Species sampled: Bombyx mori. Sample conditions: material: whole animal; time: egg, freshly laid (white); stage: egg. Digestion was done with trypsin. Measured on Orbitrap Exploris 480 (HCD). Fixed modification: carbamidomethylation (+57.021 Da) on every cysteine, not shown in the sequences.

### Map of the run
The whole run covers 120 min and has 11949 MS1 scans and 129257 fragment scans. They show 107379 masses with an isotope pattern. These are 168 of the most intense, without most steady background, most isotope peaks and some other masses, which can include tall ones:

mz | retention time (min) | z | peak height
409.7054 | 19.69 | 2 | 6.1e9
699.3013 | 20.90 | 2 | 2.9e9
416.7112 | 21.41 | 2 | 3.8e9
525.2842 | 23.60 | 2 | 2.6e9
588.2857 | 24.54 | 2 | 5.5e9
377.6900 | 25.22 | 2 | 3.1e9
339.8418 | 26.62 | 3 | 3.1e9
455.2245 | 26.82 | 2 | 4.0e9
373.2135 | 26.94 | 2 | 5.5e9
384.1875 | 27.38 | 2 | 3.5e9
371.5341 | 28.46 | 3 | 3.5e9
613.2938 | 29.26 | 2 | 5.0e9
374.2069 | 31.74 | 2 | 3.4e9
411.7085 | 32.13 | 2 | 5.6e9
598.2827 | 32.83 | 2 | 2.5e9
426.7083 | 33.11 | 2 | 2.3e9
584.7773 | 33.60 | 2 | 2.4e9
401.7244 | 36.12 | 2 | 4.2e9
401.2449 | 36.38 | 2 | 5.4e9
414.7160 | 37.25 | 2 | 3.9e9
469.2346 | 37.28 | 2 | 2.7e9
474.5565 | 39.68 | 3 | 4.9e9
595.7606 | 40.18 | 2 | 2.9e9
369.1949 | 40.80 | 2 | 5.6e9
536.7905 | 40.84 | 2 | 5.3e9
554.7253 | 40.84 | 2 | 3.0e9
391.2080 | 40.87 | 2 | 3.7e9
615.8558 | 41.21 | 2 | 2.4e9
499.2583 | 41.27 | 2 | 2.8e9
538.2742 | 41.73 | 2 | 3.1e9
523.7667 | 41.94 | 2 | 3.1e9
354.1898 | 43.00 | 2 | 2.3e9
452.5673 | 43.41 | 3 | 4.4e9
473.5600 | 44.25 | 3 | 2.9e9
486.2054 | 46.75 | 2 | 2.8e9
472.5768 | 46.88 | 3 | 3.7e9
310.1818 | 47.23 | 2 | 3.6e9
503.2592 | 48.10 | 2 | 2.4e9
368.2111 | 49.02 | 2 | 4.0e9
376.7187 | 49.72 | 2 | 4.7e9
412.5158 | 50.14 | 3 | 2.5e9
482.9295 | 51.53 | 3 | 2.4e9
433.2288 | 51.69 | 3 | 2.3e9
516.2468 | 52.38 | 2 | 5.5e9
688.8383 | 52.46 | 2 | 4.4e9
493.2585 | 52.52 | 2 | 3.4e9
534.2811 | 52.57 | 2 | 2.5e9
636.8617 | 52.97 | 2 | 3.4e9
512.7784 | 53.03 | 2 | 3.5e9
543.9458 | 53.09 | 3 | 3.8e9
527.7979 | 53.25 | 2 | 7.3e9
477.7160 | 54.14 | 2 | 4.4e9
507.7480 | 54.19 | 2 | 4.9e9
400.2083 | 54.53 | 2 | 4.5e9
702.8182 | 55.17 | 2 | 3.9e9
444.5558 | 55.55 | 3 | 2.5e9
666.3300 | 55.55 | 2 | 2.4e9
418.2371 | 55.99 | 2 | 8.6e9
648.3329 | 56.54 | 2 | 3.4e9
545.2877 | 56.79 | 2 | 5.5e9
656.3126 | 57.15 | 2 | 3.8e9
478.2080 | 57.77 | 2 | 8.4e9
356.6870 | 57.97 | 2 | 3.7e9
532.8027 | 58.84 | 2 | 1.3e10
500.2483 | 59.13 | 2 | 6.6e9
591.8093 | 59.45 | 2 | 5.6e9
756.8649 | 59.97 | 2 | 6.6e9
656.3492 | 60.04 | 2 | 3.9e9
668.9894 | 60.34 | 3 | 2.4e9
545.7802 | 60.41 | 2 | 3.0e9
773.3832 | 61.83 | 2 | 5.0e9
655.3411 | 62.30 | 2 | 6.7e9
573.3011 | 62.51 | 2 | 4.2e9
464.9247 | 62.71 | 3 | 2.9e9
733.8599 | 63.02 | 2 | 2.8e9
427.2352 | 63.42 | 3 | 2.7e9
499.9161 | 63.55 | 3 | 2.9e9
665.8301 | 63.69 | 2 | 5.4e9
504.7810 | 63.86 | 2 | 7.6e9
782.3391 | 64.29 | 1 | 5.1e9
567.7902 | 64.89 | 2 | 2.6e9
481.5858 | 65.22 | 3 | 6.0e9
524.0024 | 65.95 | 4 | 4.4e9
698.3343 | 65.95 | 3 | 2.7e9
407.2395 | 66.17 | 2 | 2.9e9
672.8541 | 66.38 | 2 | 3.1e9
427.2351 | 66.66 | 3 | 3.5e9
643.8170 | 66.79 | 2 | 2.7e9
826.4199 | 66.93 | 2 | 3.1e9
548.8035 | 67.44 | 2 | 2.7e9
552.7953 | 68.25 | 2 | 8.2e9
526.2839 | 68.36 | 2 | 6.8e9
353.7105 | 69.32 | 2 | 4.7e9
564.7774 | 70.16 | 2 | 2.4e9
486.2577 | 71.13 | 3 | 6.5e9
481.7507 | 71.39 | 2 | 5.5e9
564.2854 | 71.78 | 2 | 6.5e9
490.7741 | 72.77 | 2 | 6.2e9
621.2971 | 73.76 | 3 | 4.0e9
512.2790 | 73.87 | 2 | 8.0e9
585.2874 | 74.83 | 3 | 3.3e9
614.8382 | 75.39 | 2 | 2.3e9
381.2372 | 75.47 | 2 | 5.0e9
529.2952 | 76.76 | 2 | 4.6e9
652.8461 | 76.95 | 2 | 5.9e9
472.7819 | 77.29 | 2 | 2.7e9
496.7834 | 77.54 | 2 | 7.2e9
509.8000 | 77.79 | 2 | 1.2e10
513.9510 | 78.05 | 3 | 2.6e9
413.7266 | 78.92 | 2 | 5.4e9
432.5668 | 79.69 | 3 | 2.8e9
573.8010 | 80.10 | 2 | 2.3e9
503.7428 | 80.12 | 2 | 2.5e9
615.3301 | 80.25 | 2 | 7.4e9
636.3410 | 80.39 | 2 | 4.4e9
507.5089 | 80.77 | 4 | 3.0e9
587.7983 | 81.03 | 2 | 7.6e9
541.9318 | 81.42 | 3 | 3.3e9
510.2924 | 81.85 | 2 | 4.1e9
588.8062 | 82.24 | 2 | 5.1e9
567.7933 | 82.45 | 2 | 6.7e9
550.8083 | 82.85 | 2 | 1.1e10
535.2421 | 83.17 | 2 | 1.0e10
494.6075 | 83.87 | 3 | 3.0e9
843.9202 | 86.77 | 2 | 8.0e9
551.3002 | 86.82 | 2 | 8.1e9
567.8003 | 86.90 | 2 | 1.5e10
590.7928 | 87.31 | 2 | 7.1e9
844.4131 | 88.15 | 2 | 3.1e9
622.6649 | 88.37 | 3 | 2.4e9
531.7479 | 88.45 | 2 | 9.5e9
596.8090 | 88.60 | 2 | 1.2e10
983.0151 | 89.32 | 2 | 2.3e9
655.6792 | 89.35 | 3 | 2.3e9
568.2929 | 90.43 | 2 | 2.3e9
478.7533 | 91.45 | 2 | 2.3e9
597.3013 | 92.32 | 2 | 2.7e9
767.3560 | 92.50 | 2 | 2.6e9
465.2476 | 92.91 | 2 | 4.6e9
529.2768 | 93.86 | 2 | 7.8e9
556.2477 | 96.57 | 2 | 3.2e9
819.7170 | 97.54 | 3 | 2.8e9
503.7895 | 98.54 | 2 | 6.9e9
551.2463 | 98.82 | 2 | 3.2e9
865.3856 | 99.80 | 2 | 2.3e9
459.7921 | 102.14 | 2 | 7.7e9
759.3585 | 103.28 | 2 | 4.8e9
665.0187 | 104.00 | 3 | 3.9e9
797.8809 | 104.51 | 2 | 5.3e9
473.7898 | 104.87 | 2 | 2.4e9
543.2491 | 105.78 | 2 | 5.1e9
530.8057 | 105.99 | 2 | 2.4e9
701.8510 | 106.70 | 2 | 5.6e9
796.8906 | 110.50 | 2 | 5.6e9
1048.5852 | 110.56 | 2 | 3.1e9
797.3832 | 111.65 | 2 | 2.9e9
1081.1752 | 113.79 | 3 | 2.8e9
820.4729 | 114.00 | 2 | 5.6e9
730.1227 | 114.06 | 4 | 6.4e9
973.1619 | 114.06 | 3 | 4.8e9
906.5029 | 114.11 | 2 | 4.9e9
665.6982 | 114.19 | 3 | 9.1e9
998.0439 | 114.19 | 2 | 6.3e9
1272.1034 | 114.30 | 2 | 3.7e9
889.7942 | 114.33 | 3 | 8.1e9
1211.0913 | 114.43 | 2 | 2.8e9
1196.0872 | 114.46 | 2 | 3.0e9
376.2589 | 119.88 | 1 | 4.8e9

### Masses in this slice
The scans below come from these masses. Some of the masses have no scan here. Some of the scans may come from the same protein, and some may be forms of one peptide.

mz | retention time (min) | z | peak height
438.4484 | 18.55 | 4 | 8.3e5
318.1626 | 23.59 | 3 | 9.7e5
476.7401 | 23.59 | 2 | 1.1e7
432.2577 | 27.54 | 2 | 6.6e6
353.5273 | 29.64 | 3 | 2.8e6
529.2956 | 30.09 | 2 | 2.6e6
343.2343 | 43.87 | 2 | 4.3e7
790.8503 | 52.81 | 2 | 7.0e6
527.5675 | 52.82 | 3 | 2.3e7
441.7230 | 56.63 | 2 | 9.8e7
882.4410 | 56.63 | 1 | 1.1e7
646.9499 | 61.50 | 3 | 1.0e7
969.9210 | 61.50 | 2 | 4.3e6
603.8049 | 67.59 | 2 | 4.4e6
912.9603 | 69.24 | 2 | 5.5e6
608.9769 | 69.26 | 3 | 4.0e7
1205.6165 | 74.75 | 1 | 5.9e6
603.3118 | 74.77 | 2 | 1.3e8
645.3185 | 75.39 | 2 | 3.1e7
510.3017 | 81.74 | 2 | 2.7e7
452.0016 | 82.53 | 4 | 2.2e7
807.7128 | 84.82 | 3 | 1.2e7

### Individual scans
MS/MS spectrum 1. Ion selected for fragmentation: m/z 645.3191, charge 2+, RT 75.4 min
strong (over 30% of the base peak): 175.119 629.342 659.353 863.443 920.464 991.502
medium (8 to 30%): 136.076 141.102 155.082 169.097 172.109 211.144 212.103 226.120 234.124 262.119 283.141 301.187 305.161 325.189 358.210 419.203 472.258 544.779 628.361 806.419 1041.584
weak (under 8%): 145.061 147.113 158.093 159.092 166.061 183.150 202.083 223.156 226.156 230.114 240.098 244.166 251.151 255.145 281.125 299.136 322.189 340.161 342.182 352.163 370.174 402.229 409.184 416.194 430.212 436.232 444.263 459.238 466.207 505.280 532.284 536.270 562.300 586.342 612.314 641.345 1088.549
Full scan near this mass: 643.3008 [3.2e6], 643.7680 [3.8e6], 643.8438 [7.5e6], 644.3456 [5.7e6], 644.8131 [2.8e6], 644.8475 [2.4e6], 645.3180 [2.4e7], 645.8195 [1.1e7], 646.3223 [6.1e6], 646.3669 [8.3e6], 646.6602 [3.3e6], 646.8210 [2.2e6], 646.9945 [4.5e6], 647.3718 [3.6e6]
Annotated peaks:
147.113 y1
244.166 y2
301.187 y3
358.210 y4
505.280 y5
562.300 y6
659.353 y7
806.419 y8
863.443 y9
920.464 y10
991.502 y11
1088.549 y12
544.779 y12^2
145.061 b2
202.083 b3
299.136 b4
370.174 b5
226.156 y2-H2O
536.270 y12-NH3^2
281.125 b4-H2O
352.163 b5-H2O
409.184 b6-H2O
466.207 b7-H2O
141.102 internal PA-CO
155.082 internal GP
169.097 internal PA
212.103 internal GGP
226.120 internal GPA
262.119 internal GGF
283.141 internal GGPA
416.194 internal PGFGG
430.212 internal PAGGF
Best candidate: SGGPAGGFPGFGGPK 99%

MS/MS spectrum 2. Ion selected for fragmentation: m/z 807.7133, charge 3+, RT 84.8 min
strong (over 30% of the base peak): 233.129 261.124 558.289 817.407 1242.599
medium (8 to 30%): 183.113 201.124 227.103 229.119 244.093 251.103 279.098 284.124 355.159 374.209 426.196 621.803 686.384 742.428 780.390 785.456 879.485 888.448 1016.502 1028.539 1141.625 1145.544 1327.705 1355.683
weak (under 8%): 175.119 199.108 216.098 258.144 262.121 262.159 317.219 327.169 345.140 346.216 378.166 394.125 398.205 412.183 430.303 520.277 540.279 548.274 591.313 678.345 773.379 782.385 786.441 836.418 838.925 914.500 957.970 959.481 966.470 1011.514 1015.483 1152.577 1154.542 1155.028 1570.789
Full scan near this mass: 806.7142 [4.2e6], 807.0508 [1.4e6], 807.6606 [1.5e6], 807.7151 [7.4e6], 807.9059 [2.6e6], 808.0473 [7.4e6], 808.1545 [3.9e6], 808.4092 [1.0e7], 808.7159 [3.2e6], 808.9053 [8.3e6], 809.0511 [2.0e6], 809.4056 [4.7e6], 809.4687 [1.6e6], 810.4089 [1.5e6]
Annotated peaks:
558.289 y5
686.384 y6
785.456 y7
914.500 y8
1028.539 y9
1141.625 y10
1327.705 y11
1570.789 y13
836.418 y14^2
957.970 y16^2
1015.483 y17^2
229.119 b2
258.144 y2-H2O
540.279 y5-H2O
1011.514 y9-NH3
201.124 a2
345.140 internal DQT
394.125 internal DYD
412.183 internal PNAE
Best candidate: IDYDDQTNEWLNEVKPNAEK 99%

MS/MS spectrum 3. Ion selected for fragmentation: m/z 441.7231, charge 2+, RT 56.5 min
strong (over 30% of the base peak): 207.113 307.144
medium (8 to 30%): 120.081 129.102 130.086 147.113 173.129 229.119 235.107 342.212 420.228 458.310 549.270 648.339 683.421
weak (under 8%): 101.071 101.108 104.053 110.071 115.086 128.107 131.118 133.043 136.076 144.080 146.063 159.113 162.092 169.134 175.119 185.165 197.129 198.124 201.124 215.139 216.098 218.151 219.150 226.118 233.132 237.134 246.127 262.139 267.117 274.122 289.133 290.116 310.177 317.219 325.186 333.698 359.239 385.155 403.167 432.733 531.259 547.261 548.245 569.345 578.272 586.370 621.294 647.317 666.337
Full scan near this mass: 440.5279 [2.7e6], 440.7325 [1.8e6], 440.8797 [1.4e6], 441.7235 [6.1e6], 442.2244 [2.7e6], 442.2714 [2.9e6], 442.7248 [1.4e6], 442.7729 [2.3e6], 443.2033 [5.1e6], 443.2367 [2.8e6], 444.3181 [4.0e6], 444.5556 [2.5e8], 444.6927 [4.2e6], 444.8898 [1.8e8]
Annotated peaks:
147.113 y1
307.144 y2
420.228 y3
549.270 y4
648.339 y5
235.107 b2
129.102 y1-H2O
130.086 y1-NH3
289.133 y2-H2O
290.116 y2-NH3
531.259 y4-H2O
207.113 a2
201.124 internal VE-CO
229.119 internal VE
246.127 internal IC-CO
274.122 internal IC
385.155 internal EIC-H2O
403.167 internal EIC
101.108 immonium K
120.081 immonium F
133.043 immonium C(cam)
Best candidate: SFVEICK 99%

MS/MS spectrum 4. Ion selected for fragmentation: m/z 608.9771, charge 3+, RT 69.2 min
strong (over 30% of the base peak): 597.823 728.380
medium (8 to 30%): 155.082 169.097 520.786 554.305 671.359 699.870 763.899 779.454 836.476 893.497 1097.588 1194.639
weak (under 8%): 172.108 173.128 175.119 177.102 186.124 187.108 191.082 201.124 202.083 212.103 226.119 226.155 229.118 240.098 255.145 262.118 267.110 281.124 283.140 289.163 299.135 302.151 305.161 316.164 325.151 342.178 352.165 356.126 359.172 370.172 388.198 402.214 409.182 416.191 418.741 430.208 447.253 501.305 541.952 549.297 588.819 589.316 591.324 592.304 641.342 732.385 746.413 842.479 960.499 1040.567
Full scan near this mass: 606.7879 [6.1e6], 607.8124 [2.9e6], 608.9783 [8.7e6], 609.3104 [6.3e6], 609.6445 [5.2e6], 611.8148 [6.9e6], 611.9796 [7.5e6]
Relative to scan 1, this peptide measures about 535.29 Da heavier. Recurring here: scan 1's b3, b4 and b5. Moved by the same mass: that scan's y2 to 779.454 (y8 here), y3 to 836.476 (y9 here), y4 to 893.497 (y10 here), y5 to 1040.567 (y11 here), y6 to 1097.588 (y12 here).
Annotated peaks:
175.119 y1
554.305 y6
779.454 y8
836.476 y9
418.741 y9^2
893.497 y10
447.253 y10^2
1040.567 y11
520.786 y11^2
1097.588 y12
549.297 y12^2
1194.639 y13
597.823 y13^2
671.359 y14^2
699.870 y15^2
728.380 y16^2
763.899 y17^2
541.952 y18^3
202.083 b3
299.135 b4
370.172 b5
255.145 y2-NH3
589.316 y13-NH3^2
281.124 b4-H2O
352.165 b5-H2O
409.182 b6-H2O
342.178 a5
155.082 internal GP
169.097 internal PA
212.103 internal GGP
226.119 internal GPA
226.155 internal PK
262.118 internal GGF
283.140 internal GGPA
302.151 internal GFP
359.172 internal GGFP
416.191 internal PGFGG
430.208 internal PAGGF
Best candidate: SGGPAGGFPGFGGPKPGAGPR 99%

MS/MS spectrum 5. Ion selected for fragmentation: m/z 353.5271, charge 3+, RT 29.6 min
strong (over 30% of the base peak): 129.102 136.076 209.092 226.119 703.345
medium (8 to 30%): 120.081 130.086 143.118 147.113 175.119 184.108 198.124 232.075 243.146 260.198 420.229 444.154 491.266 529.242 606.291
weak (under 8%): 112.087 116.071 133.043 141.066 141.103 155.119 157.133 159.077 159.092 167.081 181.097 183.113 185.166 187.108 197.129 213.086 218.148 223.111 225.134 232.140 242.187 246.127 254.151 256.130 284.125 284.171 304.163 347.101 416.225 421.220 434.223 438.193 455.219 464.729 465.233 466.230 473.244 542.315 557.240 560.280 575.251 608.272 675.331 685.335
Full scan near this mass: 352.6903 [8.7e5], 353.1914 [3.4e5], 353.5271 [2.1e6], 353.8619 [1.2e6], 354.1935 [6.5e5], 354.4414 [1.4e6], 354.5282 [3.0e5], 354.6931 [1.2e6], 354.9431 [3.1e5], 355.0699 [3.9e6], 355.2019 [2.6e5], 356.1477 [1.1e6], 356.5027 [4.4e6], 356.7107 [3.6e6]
Annotated peaks:
147.113 y1
260.198 y2
420.229 y3
491.266 y4
606.291 y5
703.345 y6
416.225 y7^2
473.244 y8^2
129.102 y1-H2O
130.086 y1-NH3
242.187 y2-H2O
464.729 y8-NH3^2
284.125 internal PN[+0.9840]A
347.101 internal N[+0.9840]AC
444.154 internal PN[+0.9840]AC
557.240 internal PN[+0.9840]ACI
133.043 immonium C(cam)
Best candidate: LNKPN[+0.9840]ACIK 99%

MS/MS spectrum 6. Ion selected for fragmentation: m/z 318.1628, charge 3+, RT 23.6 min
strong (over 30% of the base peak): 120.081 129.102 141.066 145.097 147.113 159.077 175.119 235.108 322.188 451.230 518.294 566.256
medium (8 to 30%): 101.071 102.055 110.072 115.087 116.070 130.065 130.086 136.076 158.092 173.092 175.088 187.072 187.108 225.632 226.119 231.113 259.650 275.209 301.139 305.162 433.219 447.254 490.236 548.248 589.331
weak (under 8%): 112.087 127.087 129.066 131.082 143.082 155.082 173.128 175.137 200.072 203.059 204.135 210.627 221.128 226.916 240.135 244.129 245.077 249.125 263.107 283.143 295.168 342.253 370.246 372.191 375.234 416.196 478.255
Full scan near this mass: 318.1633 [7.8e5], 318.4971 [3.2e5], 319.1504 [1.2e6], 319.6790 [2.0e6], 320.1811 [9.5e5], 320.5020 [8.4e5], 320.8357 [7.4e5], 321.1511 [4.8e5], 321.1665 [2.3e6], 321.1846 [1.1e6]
Annotated peaks:
147.113 y1
275.209 y2
447.254 y4
518.294 y5
259.650 y5^2
589.331 y6
295.168 y6^2
263.107 b2
129.102 y1-H2O
130.086 y1-NH3
187.108 y3-NH3^2
235.108 a2
226.119 internal TAA-H2O
244.129 internal TAA
372.191 internal AGDK
120.081 immonium F
Best candidate: DFTAAGDKK 90%

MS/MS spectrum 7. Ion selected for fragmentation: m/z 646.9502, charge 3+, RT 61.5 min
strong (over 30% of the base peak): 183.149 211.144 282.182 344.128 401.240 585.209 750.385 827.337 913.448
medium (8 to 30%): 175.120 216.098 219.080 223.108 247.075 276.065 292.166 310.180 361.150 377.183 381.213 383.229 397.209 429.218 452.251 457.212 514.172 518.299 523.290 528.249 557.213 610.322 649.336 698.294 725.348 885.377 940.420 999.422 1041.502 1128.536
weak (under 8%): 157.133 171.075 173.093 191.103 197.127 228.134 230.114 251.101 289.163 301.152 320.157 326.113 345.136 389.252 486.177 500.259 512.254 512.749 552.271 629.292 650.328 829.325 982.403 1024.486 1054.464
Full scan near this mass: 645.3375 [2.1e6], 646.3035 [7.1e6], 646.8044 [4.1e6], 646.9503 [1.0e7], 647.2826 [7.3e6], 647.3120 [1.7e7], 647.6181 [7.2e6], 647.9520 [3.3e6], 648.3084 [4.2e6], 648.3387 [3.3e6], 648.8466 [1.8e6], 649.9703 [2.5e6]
Annotated peaks:
310.180 y2
381.213 y3
452.251 y4
523.290 y5
610.322 y6
725.348 y7
885.377 y8
999.422 y9
276.065 b2
514.172 b4
585.209 b5
698.294 b6
827.337 b7
940.420 b8
1054.464 b9
292.166 y2-H2O
982.403 y9-NH3
486.177 a4
557.213 a5
230.114 internal SAA
301.152 internal SAAA
377.183 internal AAAY
Best candidate: DCTHALELNCDSAAAYK 99%
Probably mixed in: YSQYTMETLR (2+), giving y1 175.120, b2 251.101, y3 389.252, y5 649.336, y6 750.385, y7 913.448, y8 1041.502, y9 1128.536

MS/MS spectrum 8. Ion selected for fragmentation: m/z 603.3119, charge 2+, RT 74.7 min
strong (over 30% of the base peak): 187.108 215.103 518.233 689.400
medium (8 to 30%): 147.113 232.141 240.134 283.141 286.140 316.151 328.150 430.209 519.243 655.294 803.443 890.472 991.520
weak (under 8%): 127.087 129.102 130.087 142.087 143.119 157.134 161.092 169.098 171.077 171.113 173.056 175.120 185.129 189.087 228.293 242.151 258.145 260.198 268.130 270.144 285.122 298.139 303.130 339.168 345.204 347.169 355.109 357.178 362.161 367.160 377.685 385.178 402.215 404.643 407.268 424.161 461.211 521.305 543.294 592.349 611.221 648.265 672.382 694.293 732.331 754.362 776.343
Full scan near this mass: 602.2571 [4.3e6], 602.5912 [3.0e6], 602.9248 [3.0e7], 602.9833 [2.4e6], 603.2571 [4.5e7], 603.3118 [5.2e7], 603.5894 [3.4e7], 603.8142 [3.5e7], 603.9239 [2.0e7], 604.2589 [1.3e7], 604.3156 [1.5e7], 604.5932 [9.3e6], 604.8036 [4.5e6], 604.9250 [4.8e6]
Annotated peaks:
147.113 y1
260.198 y2
407.268 y3
521.305 y4
592.349 y5
689.400 y6
345.204 y6^2
803.443 y7
890.472 y8
991.520 y9
215.103 b2
316.151 b3
129.102 y1-H2O
130.087 y1-NH3
298.139 b3-H2O
187.108 a2
161.092 internal TS-CO
169.098 internal PA
171.077 internal TS-H2O
189.087 internal TS
283.141 internal NPA
285.122 internal TSN-H2O
303.130 internal TSN
430.209 internal PANF
543.294 internal PANFI
Best candidate: DVTSNPANFIK 99%

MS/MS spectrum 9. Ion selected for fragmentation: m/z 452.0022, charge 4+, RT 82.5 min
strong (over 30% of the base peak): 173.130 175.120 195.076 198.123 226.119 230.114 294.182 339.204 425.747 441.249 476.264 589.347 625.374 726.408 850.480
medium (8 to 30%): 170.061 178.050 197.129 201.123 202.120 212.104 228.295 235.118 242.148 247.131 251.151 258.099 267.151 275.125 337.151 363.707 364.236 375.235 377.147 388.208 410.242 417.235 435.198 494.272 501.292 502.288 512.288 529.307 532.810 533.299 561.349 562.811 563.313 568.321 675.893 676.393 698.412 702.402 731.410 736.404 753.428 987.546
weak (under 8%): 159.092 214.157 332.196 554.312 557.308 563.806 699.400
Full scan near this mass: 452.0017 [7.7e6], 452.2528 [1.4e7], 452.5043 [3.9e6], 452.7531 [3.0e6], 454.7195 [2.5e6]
Annotated peaks:
294.182 y2
441.249 y3
512.288 y4
625.374 y5
753.428 y6
850.480 y7
425.747 y7^2
987.546 y8
494.272 y8^2
562.811 y9^2
675.893 y11^2
230.114 b2
736.404 y6-NH3
417.235 y7-NH3^2
731.410 y12-NH3^2
212.104 b2-H2O
202.120 a2
332.196 internal LAF
339.204 internal PQL
364.236 internal LLH
388.208 internal LHH
410.242 internal PQLA
476.264 internal HPQL
501.292 internal LLHH
557.308 internal PQLAF
589.347 internal PQLLH
726.408 internal PQLLHH
676.393 y11^2 isotope
Best candidate: TQPQLLHHPQLAFFK 99%

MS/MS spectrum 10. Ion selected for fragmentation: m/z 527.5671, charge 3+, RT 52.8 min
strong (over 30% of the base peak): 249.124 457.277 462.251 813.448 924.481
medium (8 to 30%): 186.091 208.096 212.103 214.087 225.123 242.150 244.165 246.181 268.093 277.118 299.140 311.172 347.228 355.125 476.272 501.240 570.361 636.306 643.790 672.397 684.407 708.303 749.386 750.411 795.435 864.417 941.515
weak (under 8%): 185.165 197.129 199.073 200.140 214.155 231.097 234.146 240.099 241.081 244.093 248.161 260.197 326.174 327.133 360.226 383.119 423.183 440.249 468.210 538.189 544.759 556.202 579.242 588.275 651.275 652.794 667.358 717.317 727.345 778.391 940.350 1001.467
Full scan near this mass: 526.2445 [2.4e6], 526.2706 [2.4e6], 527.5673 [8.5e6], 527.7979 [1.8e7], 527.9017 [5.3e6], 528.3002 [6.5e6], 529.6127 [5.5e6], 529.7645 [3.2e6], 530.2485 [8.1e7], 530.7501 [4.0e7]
Annotated peaks:
260.197 y2
347.228 y3
476.272 y4
636.306 y5
749.386 y6
864.417 y7
1001.467 y8
501.240 y8^2
544.759 y9^2
588.275 y10^2
652.794 y11^2
717.317 y12^2
277.118 b2
643.790 y11-H2O^2
708.303 y12-H2O^2
249.124 a2
Best candidate: FEESSHDLCESLK 99%
Probably mixed in: LQENLPNVK (2+), giving b2 242.150, y2 246.181, y3 360.226, y4 457.277, y5 570.361, y6 684.407, y7 813.448

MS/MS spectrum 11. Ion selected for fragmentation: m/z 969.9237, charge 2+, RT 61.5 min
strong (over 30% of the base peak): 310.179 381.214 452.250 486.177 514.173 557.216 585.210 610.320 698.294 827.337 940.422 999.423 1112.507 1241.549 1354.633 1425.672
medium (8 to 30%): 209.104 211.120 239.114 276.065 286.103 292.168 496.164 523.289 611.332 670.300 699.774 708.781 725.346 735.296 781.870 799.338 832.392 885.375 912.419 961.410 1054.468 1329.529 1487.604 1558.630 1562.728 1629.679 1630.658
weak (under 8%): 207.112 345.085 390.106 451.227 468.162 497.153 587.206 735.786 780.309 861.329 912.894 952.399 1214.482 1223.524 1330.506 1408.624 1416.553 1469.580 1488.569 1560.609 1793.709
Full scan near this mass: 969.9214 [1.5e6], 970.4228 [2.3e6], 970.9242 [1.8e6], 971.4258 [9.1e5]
The same neutral mass as scan 7, in a different charge state and at about the same time. Recurring here: scan 7's y2, y3, y4, y5, y6, y7, y8 and y9.
Annotated peaks:
310.179 y2
381.214 y3
452.250 y4
523.289 y5
610.320 y6
725.346 y7
885.375 y8
999.423 y9
1112.507 y10
1241.549 y11
1354.633 y12
1425.672 y13
1562.728 y14
781.870 y14^2
832.392 y15^2
276.065 b2
514.173 b4
585.210 b5
698.294 b6
827.337 b7
940.422 b8
1054.468 b9
1329.529 b11
1416.553 b12
708.781 b12^2
1487.604 b13
1558.630 b14
1629.679 b15
292.168 y2-H2O
496.164 b4-H2O
699.774 b12-H2O^2
1469.580 b13-H2O
735.296 b13-H2O^2
735.786 b13-NH3^2
486.177 a4
557.216 a5
670.300 a6
799.338 a7
961.410 prec-NH3^2
209.104 internal HA
211.120 internal TH-CO
239.114 internal TH
390.106 internal NCD
Best candidate: DCTHALELNCDSAAAYK 99%

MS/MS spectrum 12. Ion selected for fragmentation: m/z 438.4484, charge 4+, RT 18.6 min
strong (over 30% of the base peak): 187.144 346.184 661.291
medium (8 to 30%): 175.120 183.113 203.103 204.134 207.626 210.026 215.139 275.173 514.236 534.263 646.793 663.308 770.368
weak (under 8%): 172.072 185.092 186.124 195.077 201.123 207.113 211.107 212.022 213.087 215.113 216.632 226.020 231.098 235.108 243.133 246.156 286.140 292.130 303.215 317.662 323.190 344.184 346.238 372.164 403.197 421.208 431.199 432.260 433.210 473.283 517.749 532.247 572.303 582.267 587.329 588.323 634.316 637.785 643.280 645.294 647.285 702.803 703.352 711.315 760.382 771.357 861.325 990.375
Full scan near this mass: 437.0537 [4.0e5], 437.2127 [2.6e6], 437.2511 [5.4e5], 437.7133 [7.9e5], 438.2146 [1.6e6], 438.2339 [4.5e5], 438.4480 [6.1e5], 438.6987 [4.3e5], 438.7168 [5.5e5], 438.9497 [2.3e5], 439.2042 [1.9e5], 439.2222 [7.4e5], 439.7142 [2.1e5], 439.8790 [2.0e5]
Annotated peaks:
175.120 y1
303.215 y2
432.260 y3
216.632 y3^2
634.316 y5
317.662 y5^2
517.749 y8^2
582.267 y9^2
646.793 y10^2
711.315 y11^2
207.626 y3-H2O^2
637.785 y10-H2O^2
702.803 y11-NH3^2
211.107 b2-H2O
201.123 a2
Best candidate: EVTEEERDESDEKR 99%

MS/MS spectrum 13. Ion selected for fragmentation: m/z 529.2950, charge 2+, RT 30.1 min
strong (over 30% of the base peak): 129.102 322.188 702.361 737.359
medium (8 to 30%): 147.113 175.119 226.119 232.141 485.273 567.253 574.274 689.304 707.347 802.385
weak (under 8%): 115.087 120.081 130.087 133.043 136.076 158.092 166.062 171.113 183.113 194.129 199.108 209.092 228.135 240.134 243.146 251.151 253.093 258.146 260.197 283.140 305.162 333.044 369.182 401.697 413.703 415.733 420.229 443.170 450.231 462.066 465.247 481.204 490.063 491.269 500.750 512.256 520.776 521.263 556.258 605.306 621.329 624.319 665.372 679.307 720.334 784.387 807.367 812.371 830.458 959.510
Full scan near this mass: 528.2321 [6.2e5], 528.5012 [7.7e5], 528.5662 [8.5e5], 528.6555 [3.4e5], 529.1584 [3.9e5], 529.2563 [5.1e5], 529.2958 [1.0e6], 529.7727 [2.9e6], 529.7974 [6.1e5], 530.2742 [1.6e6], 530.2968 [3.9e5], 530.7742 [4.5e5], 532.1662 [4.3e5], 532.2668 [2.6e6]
Relative to scan 5, the neutral mass is about 0.98 Da lighter. Recurring here: that scan's y1, y2, y3 and y4. Shifted by that mass, divided by the ion's charge: scan 5's y5 to 605.306, y6 to 702.361, y7^2 to 415.733.
Annotated peaks:
147.113 y1
260.197 y2
420.229 y3
491.269 y4
605.306 y5
702.361 y6
830.458 y7
415.733 y7^2
228.135 b2
129.102 y1-H2O
130.087 y1-NH3
133.043 immonium C(cam)
Best candidate: LNKPNACIK 99%

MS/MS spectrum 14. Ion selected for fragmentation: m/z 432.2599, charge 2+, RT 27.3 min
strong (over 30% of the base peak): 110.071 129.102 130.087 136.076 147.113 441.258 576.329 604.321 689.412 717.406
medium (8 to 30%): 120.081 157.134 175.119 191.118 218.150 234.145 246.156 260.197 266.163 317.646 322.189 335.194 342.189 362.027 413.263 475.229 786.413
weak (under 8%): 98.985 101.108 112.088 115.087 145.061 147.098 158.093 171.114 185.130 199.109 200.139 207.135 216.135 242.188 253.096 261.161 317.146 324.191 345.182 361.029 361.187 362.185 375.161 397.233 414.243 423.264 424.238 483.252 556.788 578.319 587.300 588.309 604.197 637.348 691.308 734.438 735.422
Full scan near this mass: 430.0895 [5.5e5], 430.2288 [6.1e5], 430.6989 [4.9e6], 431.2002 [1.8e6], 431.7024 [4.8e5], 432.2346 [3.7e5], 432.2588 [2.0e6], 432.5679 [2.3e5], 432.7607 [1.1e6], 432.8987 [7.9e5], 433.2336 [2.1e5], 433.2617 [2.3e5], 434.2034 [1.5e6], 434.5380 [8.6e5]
Annotated peaks:
147.113 y1
260.197 y2
423.264 y3
342.189 b3
441.258 b4
604.321 b5
717.406 b6
129.102 y1-H2O
130.087 y1-NH3
242.188 y2-H2O
587.300 b5-NH3
413.263 a4
576.329 a5
689.412 a6
101.108 immonium K
112.088 immonium R-NH3
136.076 immonium Y
Best candidate: RGQVYLK 95%

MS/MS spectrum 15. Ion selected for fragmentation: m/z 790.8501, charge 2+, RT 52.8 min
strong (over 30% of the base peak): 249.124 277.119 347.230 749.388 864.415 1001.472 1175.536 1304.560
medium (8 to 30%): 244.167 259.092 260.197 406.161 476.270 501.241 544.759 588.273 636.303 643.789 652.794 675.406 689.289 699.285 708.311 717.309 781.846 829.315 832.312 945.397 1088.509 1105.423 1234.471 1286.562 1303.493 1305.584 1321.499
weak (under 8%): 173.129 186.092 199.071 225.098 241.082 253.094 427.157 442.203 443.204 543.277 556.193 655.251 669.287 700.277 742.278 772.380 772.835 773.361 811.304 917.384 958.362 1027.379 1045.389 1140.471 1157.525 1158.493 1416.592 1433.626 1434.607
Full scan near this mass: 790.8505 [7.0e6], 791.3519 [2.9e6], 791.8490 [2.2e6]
The same neutral mass as scan 10, at another charge and at about the same time. Shared peaks include scan 10's y6, y7, y8, y8^2, y9^2, y10^2, y11^2 and y12^2.
Annotated peaks:
260.197 y2
347.230 y3
476.270 y4
636.303 y5
749.388 y6
864.415 y7
1001.472 y8
501.241 y8^2
1088.509 y9
544.759 y9^2
1175.536 y10
588.273 y10^2
652.794 y11^2
1433.626 y12
717.309 y12^2
277.119 b2
406.161 b3
832.312 b7
945.397 b8
1105.423 b9
1234.471 b10
1321.499 b11
1157.525 y10-H2O
1286.562 y11-H2O
643.789 y11-H2O^2
708.311 y12-H2O^2
1303.493 b11-H2O
249.124 a2
781.846 prec-H2O^2
225.098 internal SH
241.082 internal EE-H2O
253.094 internal HD
259.092 internal EE
427.157 internal SSHD
Best candidate: FEESSHDLCESLK 99%

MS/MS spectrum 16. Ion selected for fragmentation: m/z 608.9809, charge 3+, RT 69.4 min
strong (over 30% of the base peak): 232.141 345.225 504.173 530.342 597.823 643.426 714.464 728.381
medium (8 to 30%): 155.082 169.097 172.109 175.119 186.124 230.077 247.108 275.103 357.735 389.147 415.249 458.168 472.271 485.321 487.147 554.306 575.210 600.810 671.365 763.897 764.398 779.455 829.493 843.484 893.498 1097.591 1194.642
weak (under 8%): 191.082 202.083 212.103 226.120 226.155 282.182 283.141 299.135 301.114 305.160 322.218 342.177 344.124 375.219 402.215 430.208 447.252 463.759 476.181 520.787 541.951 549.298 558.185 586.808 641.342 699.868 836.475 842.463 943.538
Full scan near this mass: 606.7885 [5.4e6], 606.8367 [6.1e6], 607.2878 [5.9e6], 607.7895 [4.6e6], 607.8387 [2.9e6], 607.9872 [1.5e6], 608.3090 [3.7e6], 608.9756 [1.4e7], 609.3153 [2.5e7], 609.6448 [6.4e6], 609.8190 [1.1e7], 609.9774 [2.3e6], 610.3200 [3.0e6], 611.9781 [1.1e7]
Same precursor as scan 4 and at about the same time. Recurring here: that scan's y12^2, y13, y13^2, y14^2, y15^2, y16^2, y17^2 and y18^3.
Annotated peaks:
175.119 y1
554.306 y6
779.455 y8
836.475 y9
893.498 y10
447.252 y10^2
520.787 y11^2
1097.591 y12
549.298 y12^2
1194.642 y13
597.823 y13^2
671.365 y14^2
699.868 y15^2
728.381 y16^2
763.897 y17^2
541.951 y18^3
202.083 b3
299.135 b4
212.103 internal GGP
226.120 internal GPA
283.141 internal GGPA
430.208 internal PAGGF
764.398 y17^2 isotope
Best candidate: SGGPAGGFPGFGGPKPGAGPR 90%

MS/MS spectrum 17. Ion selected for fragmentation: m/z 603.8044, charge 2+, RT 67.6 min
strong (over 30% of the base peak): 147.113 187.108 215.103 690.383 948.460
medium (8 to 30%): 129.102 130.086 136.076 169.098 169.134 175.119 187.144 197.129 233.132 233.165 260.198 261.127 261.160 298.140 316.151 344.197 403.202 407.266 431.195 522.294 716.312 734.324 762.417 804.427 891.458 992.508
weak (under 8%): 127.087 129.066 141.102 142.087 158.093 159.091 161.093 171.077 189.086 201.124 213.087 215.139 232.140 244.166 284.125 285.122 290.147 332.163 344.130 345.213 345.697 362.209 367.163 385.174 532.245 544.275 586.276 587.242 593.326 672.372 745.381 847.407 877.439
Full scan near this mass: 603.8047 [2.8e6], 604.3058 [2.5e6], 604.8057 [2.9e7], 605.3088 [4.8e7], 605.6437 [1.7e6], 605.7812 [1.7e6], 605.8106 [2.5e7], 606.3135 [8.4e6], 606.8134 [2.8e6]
Compared with scan 8, this peptide measures about 0.98 Da heavier. The peaks in common include that scan's b2, b3, y1, y2 and y3. Shifted by that mass, divided by the ion's charge: that scan's y4 to 522.294, y5 to 593.326, y6 to 690.383, y6^2 to 345.697, y7 to 804.427.
Annotated peaks:
147.113 y1
260.198 y2
407.266 y3
522.294 y4
593.326 y5
690.383 y6
345.697 y6^2
804.427 y7
891.458 y8
992.508 y9
215.103 b2
316.151 b3
129.102 y1-H2O
130.086 y1-NH3
298.140 b3-H2O
385.174 b4-H2O
187.108 a2
141.102 internal PA-CO
161.093 internal TS-CO
169.098 internal PA
171.077 internal TS-H2O
189.086 internal TS
201.124 internal VT
233.165 internal FI-CO
261.160 internal FI
284.125 internal PAN[+0.9840]
431.195 internal PAN[+0.9840]F
544.275 internal PAN[+0.9840]FI
Best candidate: DVTSNPAN[+0.9840]FIK 99%

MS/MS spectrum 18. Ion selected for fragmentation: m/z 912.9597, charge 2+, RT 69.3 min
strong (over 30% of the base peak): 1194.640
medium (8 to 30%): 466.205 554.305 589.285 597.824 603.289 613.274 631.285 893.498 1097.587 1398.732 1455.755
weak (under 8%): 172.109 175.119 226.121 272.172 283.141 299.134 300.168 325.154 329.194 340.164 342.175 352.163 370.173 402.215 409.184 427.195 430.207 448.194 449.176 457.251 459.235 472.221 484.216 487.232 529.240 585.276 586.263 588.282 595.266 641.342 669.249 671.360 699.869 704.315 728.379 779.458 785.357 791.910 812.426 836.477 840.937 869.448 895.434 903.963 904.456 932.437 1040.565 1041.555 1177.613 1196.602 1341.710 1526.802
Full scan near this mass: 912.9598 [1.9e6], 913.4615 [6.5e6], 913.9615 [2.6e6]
The same neutral mass as scan 4, in a different charge state and at about the same time. Recurring here: that scan's y10, y11, y12, y13, y13^2, y14^2, y15^2 and y16^2.
Annotated peaks:
175.119 y1
272.172 y2
329.194 y3
457.251 y5
554.305 y6
779.458 y8
836.477 y9
893.498 y10
1040.565 y11
1097.587 y12
1194.640 y13
597.824 y13^2
1341.710 y14
671.360 y14^2
1398.732 y15
699.869 y15^2
1455.755 y16
728.379 y16^2
1526.802 y17
812.426 y18^2
840.937 y19^2
869.448 y20^2
299.134 b4
370.173 b5
427.195 b6
484.216 b7
631.285 b8
785.357 b10
932.437 b11
1177.613 y13-NH3
352.163 b5-H2O
409.184 b6-H2O
466.205 b7-H2O
613.274 b8-H2O
603.289 a8
903.963 prec-H2O^2
904.456 prec-NH3^2
226.121 internal GPA
283.141 internal GGPA
430.207 internal PAGGF
Best candidate: SGGPAGGFPGFGGPKPGAGPR 99%

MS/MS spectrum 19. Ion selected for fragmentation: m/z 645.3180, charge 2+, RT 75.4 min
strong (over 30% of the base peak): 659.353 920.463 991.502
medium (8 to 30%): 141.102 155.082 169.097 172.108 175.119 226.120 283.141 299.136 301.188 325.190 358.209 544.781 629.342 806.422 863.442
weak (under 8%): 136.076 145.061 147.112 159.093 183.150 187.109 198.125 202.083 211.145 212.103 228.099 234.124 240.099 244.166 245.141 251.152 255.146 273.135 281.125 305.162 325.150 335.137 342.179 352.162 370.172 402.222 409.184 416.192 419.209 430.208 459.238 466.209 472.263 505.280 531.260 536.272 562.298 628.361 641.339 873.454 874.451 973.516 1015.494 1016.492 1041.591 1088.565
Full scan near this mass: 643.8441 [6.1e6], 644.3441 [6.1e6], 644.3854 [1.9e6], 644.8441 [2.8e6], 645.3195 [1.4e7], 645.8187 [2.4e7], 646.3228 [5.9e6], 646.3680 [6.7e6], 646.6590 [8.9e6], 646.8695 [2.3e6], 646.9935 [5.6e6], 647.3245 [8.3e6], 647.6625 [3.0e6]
The same precursor as scan 1 and at about the same time. Shared peaks include scan 1's y5, y6, y7, y8, y9, y10, y11 and y12^2.
Annotated peaks:
147.112 y1
244.166 y2
301.188 y3
358.209 y4
505.280 y5
562.298 y6
659.353 y7
806.422 y8
863.442 y9
920.463 y10
991.502 y11
544.781 y12^2
145.061 b2
202.083 b3
299.136 b4
370.172 b5
536.272 y12-NH3^2
281.125 b4-H2O
352.162 b5-H2O
409.184 b6-H2O
466.209 b7-H2O
342.179 a5
141.102 internal PA-CO
155.082 internal GP
169.097 internal PA
212.103 internal GGP
226.120 internal GPA
283.141 internal GGPA
416.192 internal PGFGG
430.208 internal PAGGF
Best candidate: SGGPAGGFPGFGGPK 99%

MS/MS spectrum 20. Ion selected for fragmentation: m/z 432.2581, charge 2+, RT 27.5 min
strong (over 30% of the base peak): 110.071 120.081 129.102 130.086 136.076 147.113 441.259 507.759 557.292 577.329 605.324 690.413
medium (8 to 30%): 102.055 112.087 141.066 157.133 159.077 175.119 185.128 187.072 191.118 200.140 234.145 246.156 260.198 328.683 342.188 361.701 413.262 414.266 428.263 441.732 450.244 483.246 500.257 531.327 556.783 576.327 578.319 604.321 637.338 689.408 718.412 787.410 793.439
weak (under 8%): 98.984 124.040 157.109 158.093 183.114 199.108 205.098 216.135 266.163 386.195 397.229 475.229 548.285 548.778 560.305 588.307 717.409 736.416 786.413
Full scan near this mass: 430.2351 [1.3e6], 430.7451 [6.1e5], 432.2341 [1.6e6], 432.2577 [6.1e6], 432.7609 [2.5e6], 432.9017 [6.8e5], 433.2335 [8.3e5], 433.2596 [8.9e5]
The same precursor as scan 14 and at about the same time. The peaks in common include that scan's b3, b4, b5, b6, y1 and y2.
Annotated peaks:
147.113 y1
260.198 y2
342.188 b3
441.259 b4
604.321 b5
717.409 b6
129.102 y1-H2O
130.086 y1-NH3
413.262 a4
576.327 a5
689.408 a6
112.087 immonium R-NH3
136.076 immonium Y
Best candidate: RGQVYLK 85%; anything else 15%

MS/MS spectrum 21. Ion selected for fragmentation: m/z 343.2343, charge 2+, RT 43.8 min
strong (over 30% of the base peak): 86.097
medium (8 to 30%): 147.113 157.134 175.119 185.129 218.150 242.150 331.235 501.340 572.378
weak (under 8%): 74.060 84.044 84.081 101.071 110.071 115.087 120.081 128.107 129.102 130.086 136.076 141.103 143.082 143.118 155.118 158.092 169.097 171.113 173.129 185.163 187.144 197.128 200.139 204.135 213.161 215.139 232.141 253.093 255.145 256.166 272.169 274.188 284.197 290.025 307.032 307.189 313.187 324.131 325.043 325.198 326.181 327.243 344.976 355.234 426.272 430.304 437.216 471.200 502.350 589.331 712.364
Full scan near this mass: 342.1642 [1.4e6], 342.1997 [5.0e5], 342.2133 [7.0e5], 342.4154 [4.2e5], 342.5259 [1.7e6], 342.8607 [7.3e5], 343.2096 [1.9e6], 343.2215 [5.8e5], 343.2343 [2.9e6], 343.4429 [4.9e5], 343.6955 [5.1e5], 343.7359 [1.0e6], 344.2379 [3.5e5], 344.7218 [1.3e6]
Annotated peaks:
147.113 y1
218.150 y2
331.235 y3
430.304 y4
501.340 y5
572.378 y6
185.129 b2
256.166 b3
355.234 b4
129.102 y1-H2O
130.086 y1-NH3
200.139 y2-H2O
157.134 a2
115.087 internal AA-CO
143.082 internal AA
143.118 internal AV-CO
171.113 internal AV
213.161 internal VI
242.150 internal AAV
284.197 internal AVI
84.081 immonium K-NH3
86.097 immonium L/I
Best candidate: IAAVIAK 45%; LAAVIAK 45%

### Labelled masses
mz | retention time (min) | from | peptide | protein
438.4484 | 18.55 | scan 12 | EVTEEERDESDEKR | STI1 domain-containing protein (A0A8R2AL80)
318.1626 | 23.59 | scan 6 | DFTAAGDKK | STI1 domain-containing protein (A0A8R2AL80)
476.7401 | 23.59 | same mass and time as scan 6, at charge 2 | DFTAAGDKK | STI1 domain-containing protein (A0A8R2AL80)
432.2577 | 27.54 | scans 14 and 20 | RGQVYLK | STI1 domain-containing protein (A0A8R2AL80)
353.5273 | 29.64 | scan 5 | LNKPN[+0.9840]ACIK | STI1 domain-containing protein (A0A8R2AL80)
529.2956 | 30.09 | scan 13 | LNKPNACIK | STI1 domain-containing protein (A0A8R2AL80)
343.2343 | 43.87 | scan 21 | IAAVIAK (I or L uncertain) | STI1 domain-containing protein (A0A8R2AL80)
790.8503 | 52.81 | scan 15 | FEESSHDLCESLK | STI1 domain-containing protein (A0A8R2AL80)
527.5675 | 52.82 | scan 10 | FEESSHDLCESLK | STI1 domain-containing protein (A0A8R2AL80)
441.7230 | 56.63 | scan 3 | SFVEICK | STI1 domain-containing protein (A0A8R2AL80)
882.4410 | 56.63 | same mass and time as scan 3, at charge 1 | SFVEICK | STI1 domain-containing protein (A0A8R2AL80)
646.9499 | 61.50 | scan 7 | DCTHALELNCDSAAAYK | STI1 domain-containing protein (A0A8R2AL80)
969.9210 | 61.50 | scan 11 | DCTHALELNCDSAAAYK | STI1 domain-containing protein (A0A8R2AL80)
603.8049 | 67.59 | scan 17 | DVTSNPAN[+0.9840]FIK | STI1 domain-containing protein (A0A8R2AL80)
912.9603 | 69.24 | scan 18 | SGGPAGGFPGFGGPKPGAGPR | STI1 domain-containing protein (A0A8R2AL80)
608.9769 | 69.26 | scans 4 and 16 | SGGPAGGFPGFGGPKPGAGPR | STI1 domain-containing protein (A0A8R2AL80)
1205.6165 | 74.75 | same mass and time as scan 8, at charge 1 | DVTSNPANFIK | STI1 domain-containing protein (A0A8R2AL80)
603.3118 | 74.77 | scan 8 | DVTSNPANFIK | STI1 domain-containing protein (A0A8R2AL80)
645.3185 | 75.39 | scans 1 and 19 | SGGPAGGFPGFGGPK | STI1 domain-containing protein (A0A8R2AL80)
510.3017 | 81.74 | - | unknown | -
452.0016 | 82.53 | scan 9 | TQPQLLHHPQLAFFK | STI1 domain-containing protein (A0A8R2AL80)
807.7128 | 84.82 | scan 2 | IDYDDQTNEWLNEVKPNAEK | STI1 domain-containing protein (A0A8R2AL80)

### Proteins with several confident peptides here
- Scans 1, 2, 3, 4, 5, 6, 7, 8, 9, 10, 11, 12, 13, 14, 15, 16, 17, 18, 19, 20 and 21: 13 peptides of STI1 domain-containing protein (101742938, A0A8R2AL80). These scans cover residues 15-36, 55-63, 109-122, 158-190, 202-234, 331-341, 348-354 and 363-383 of its 393 residues.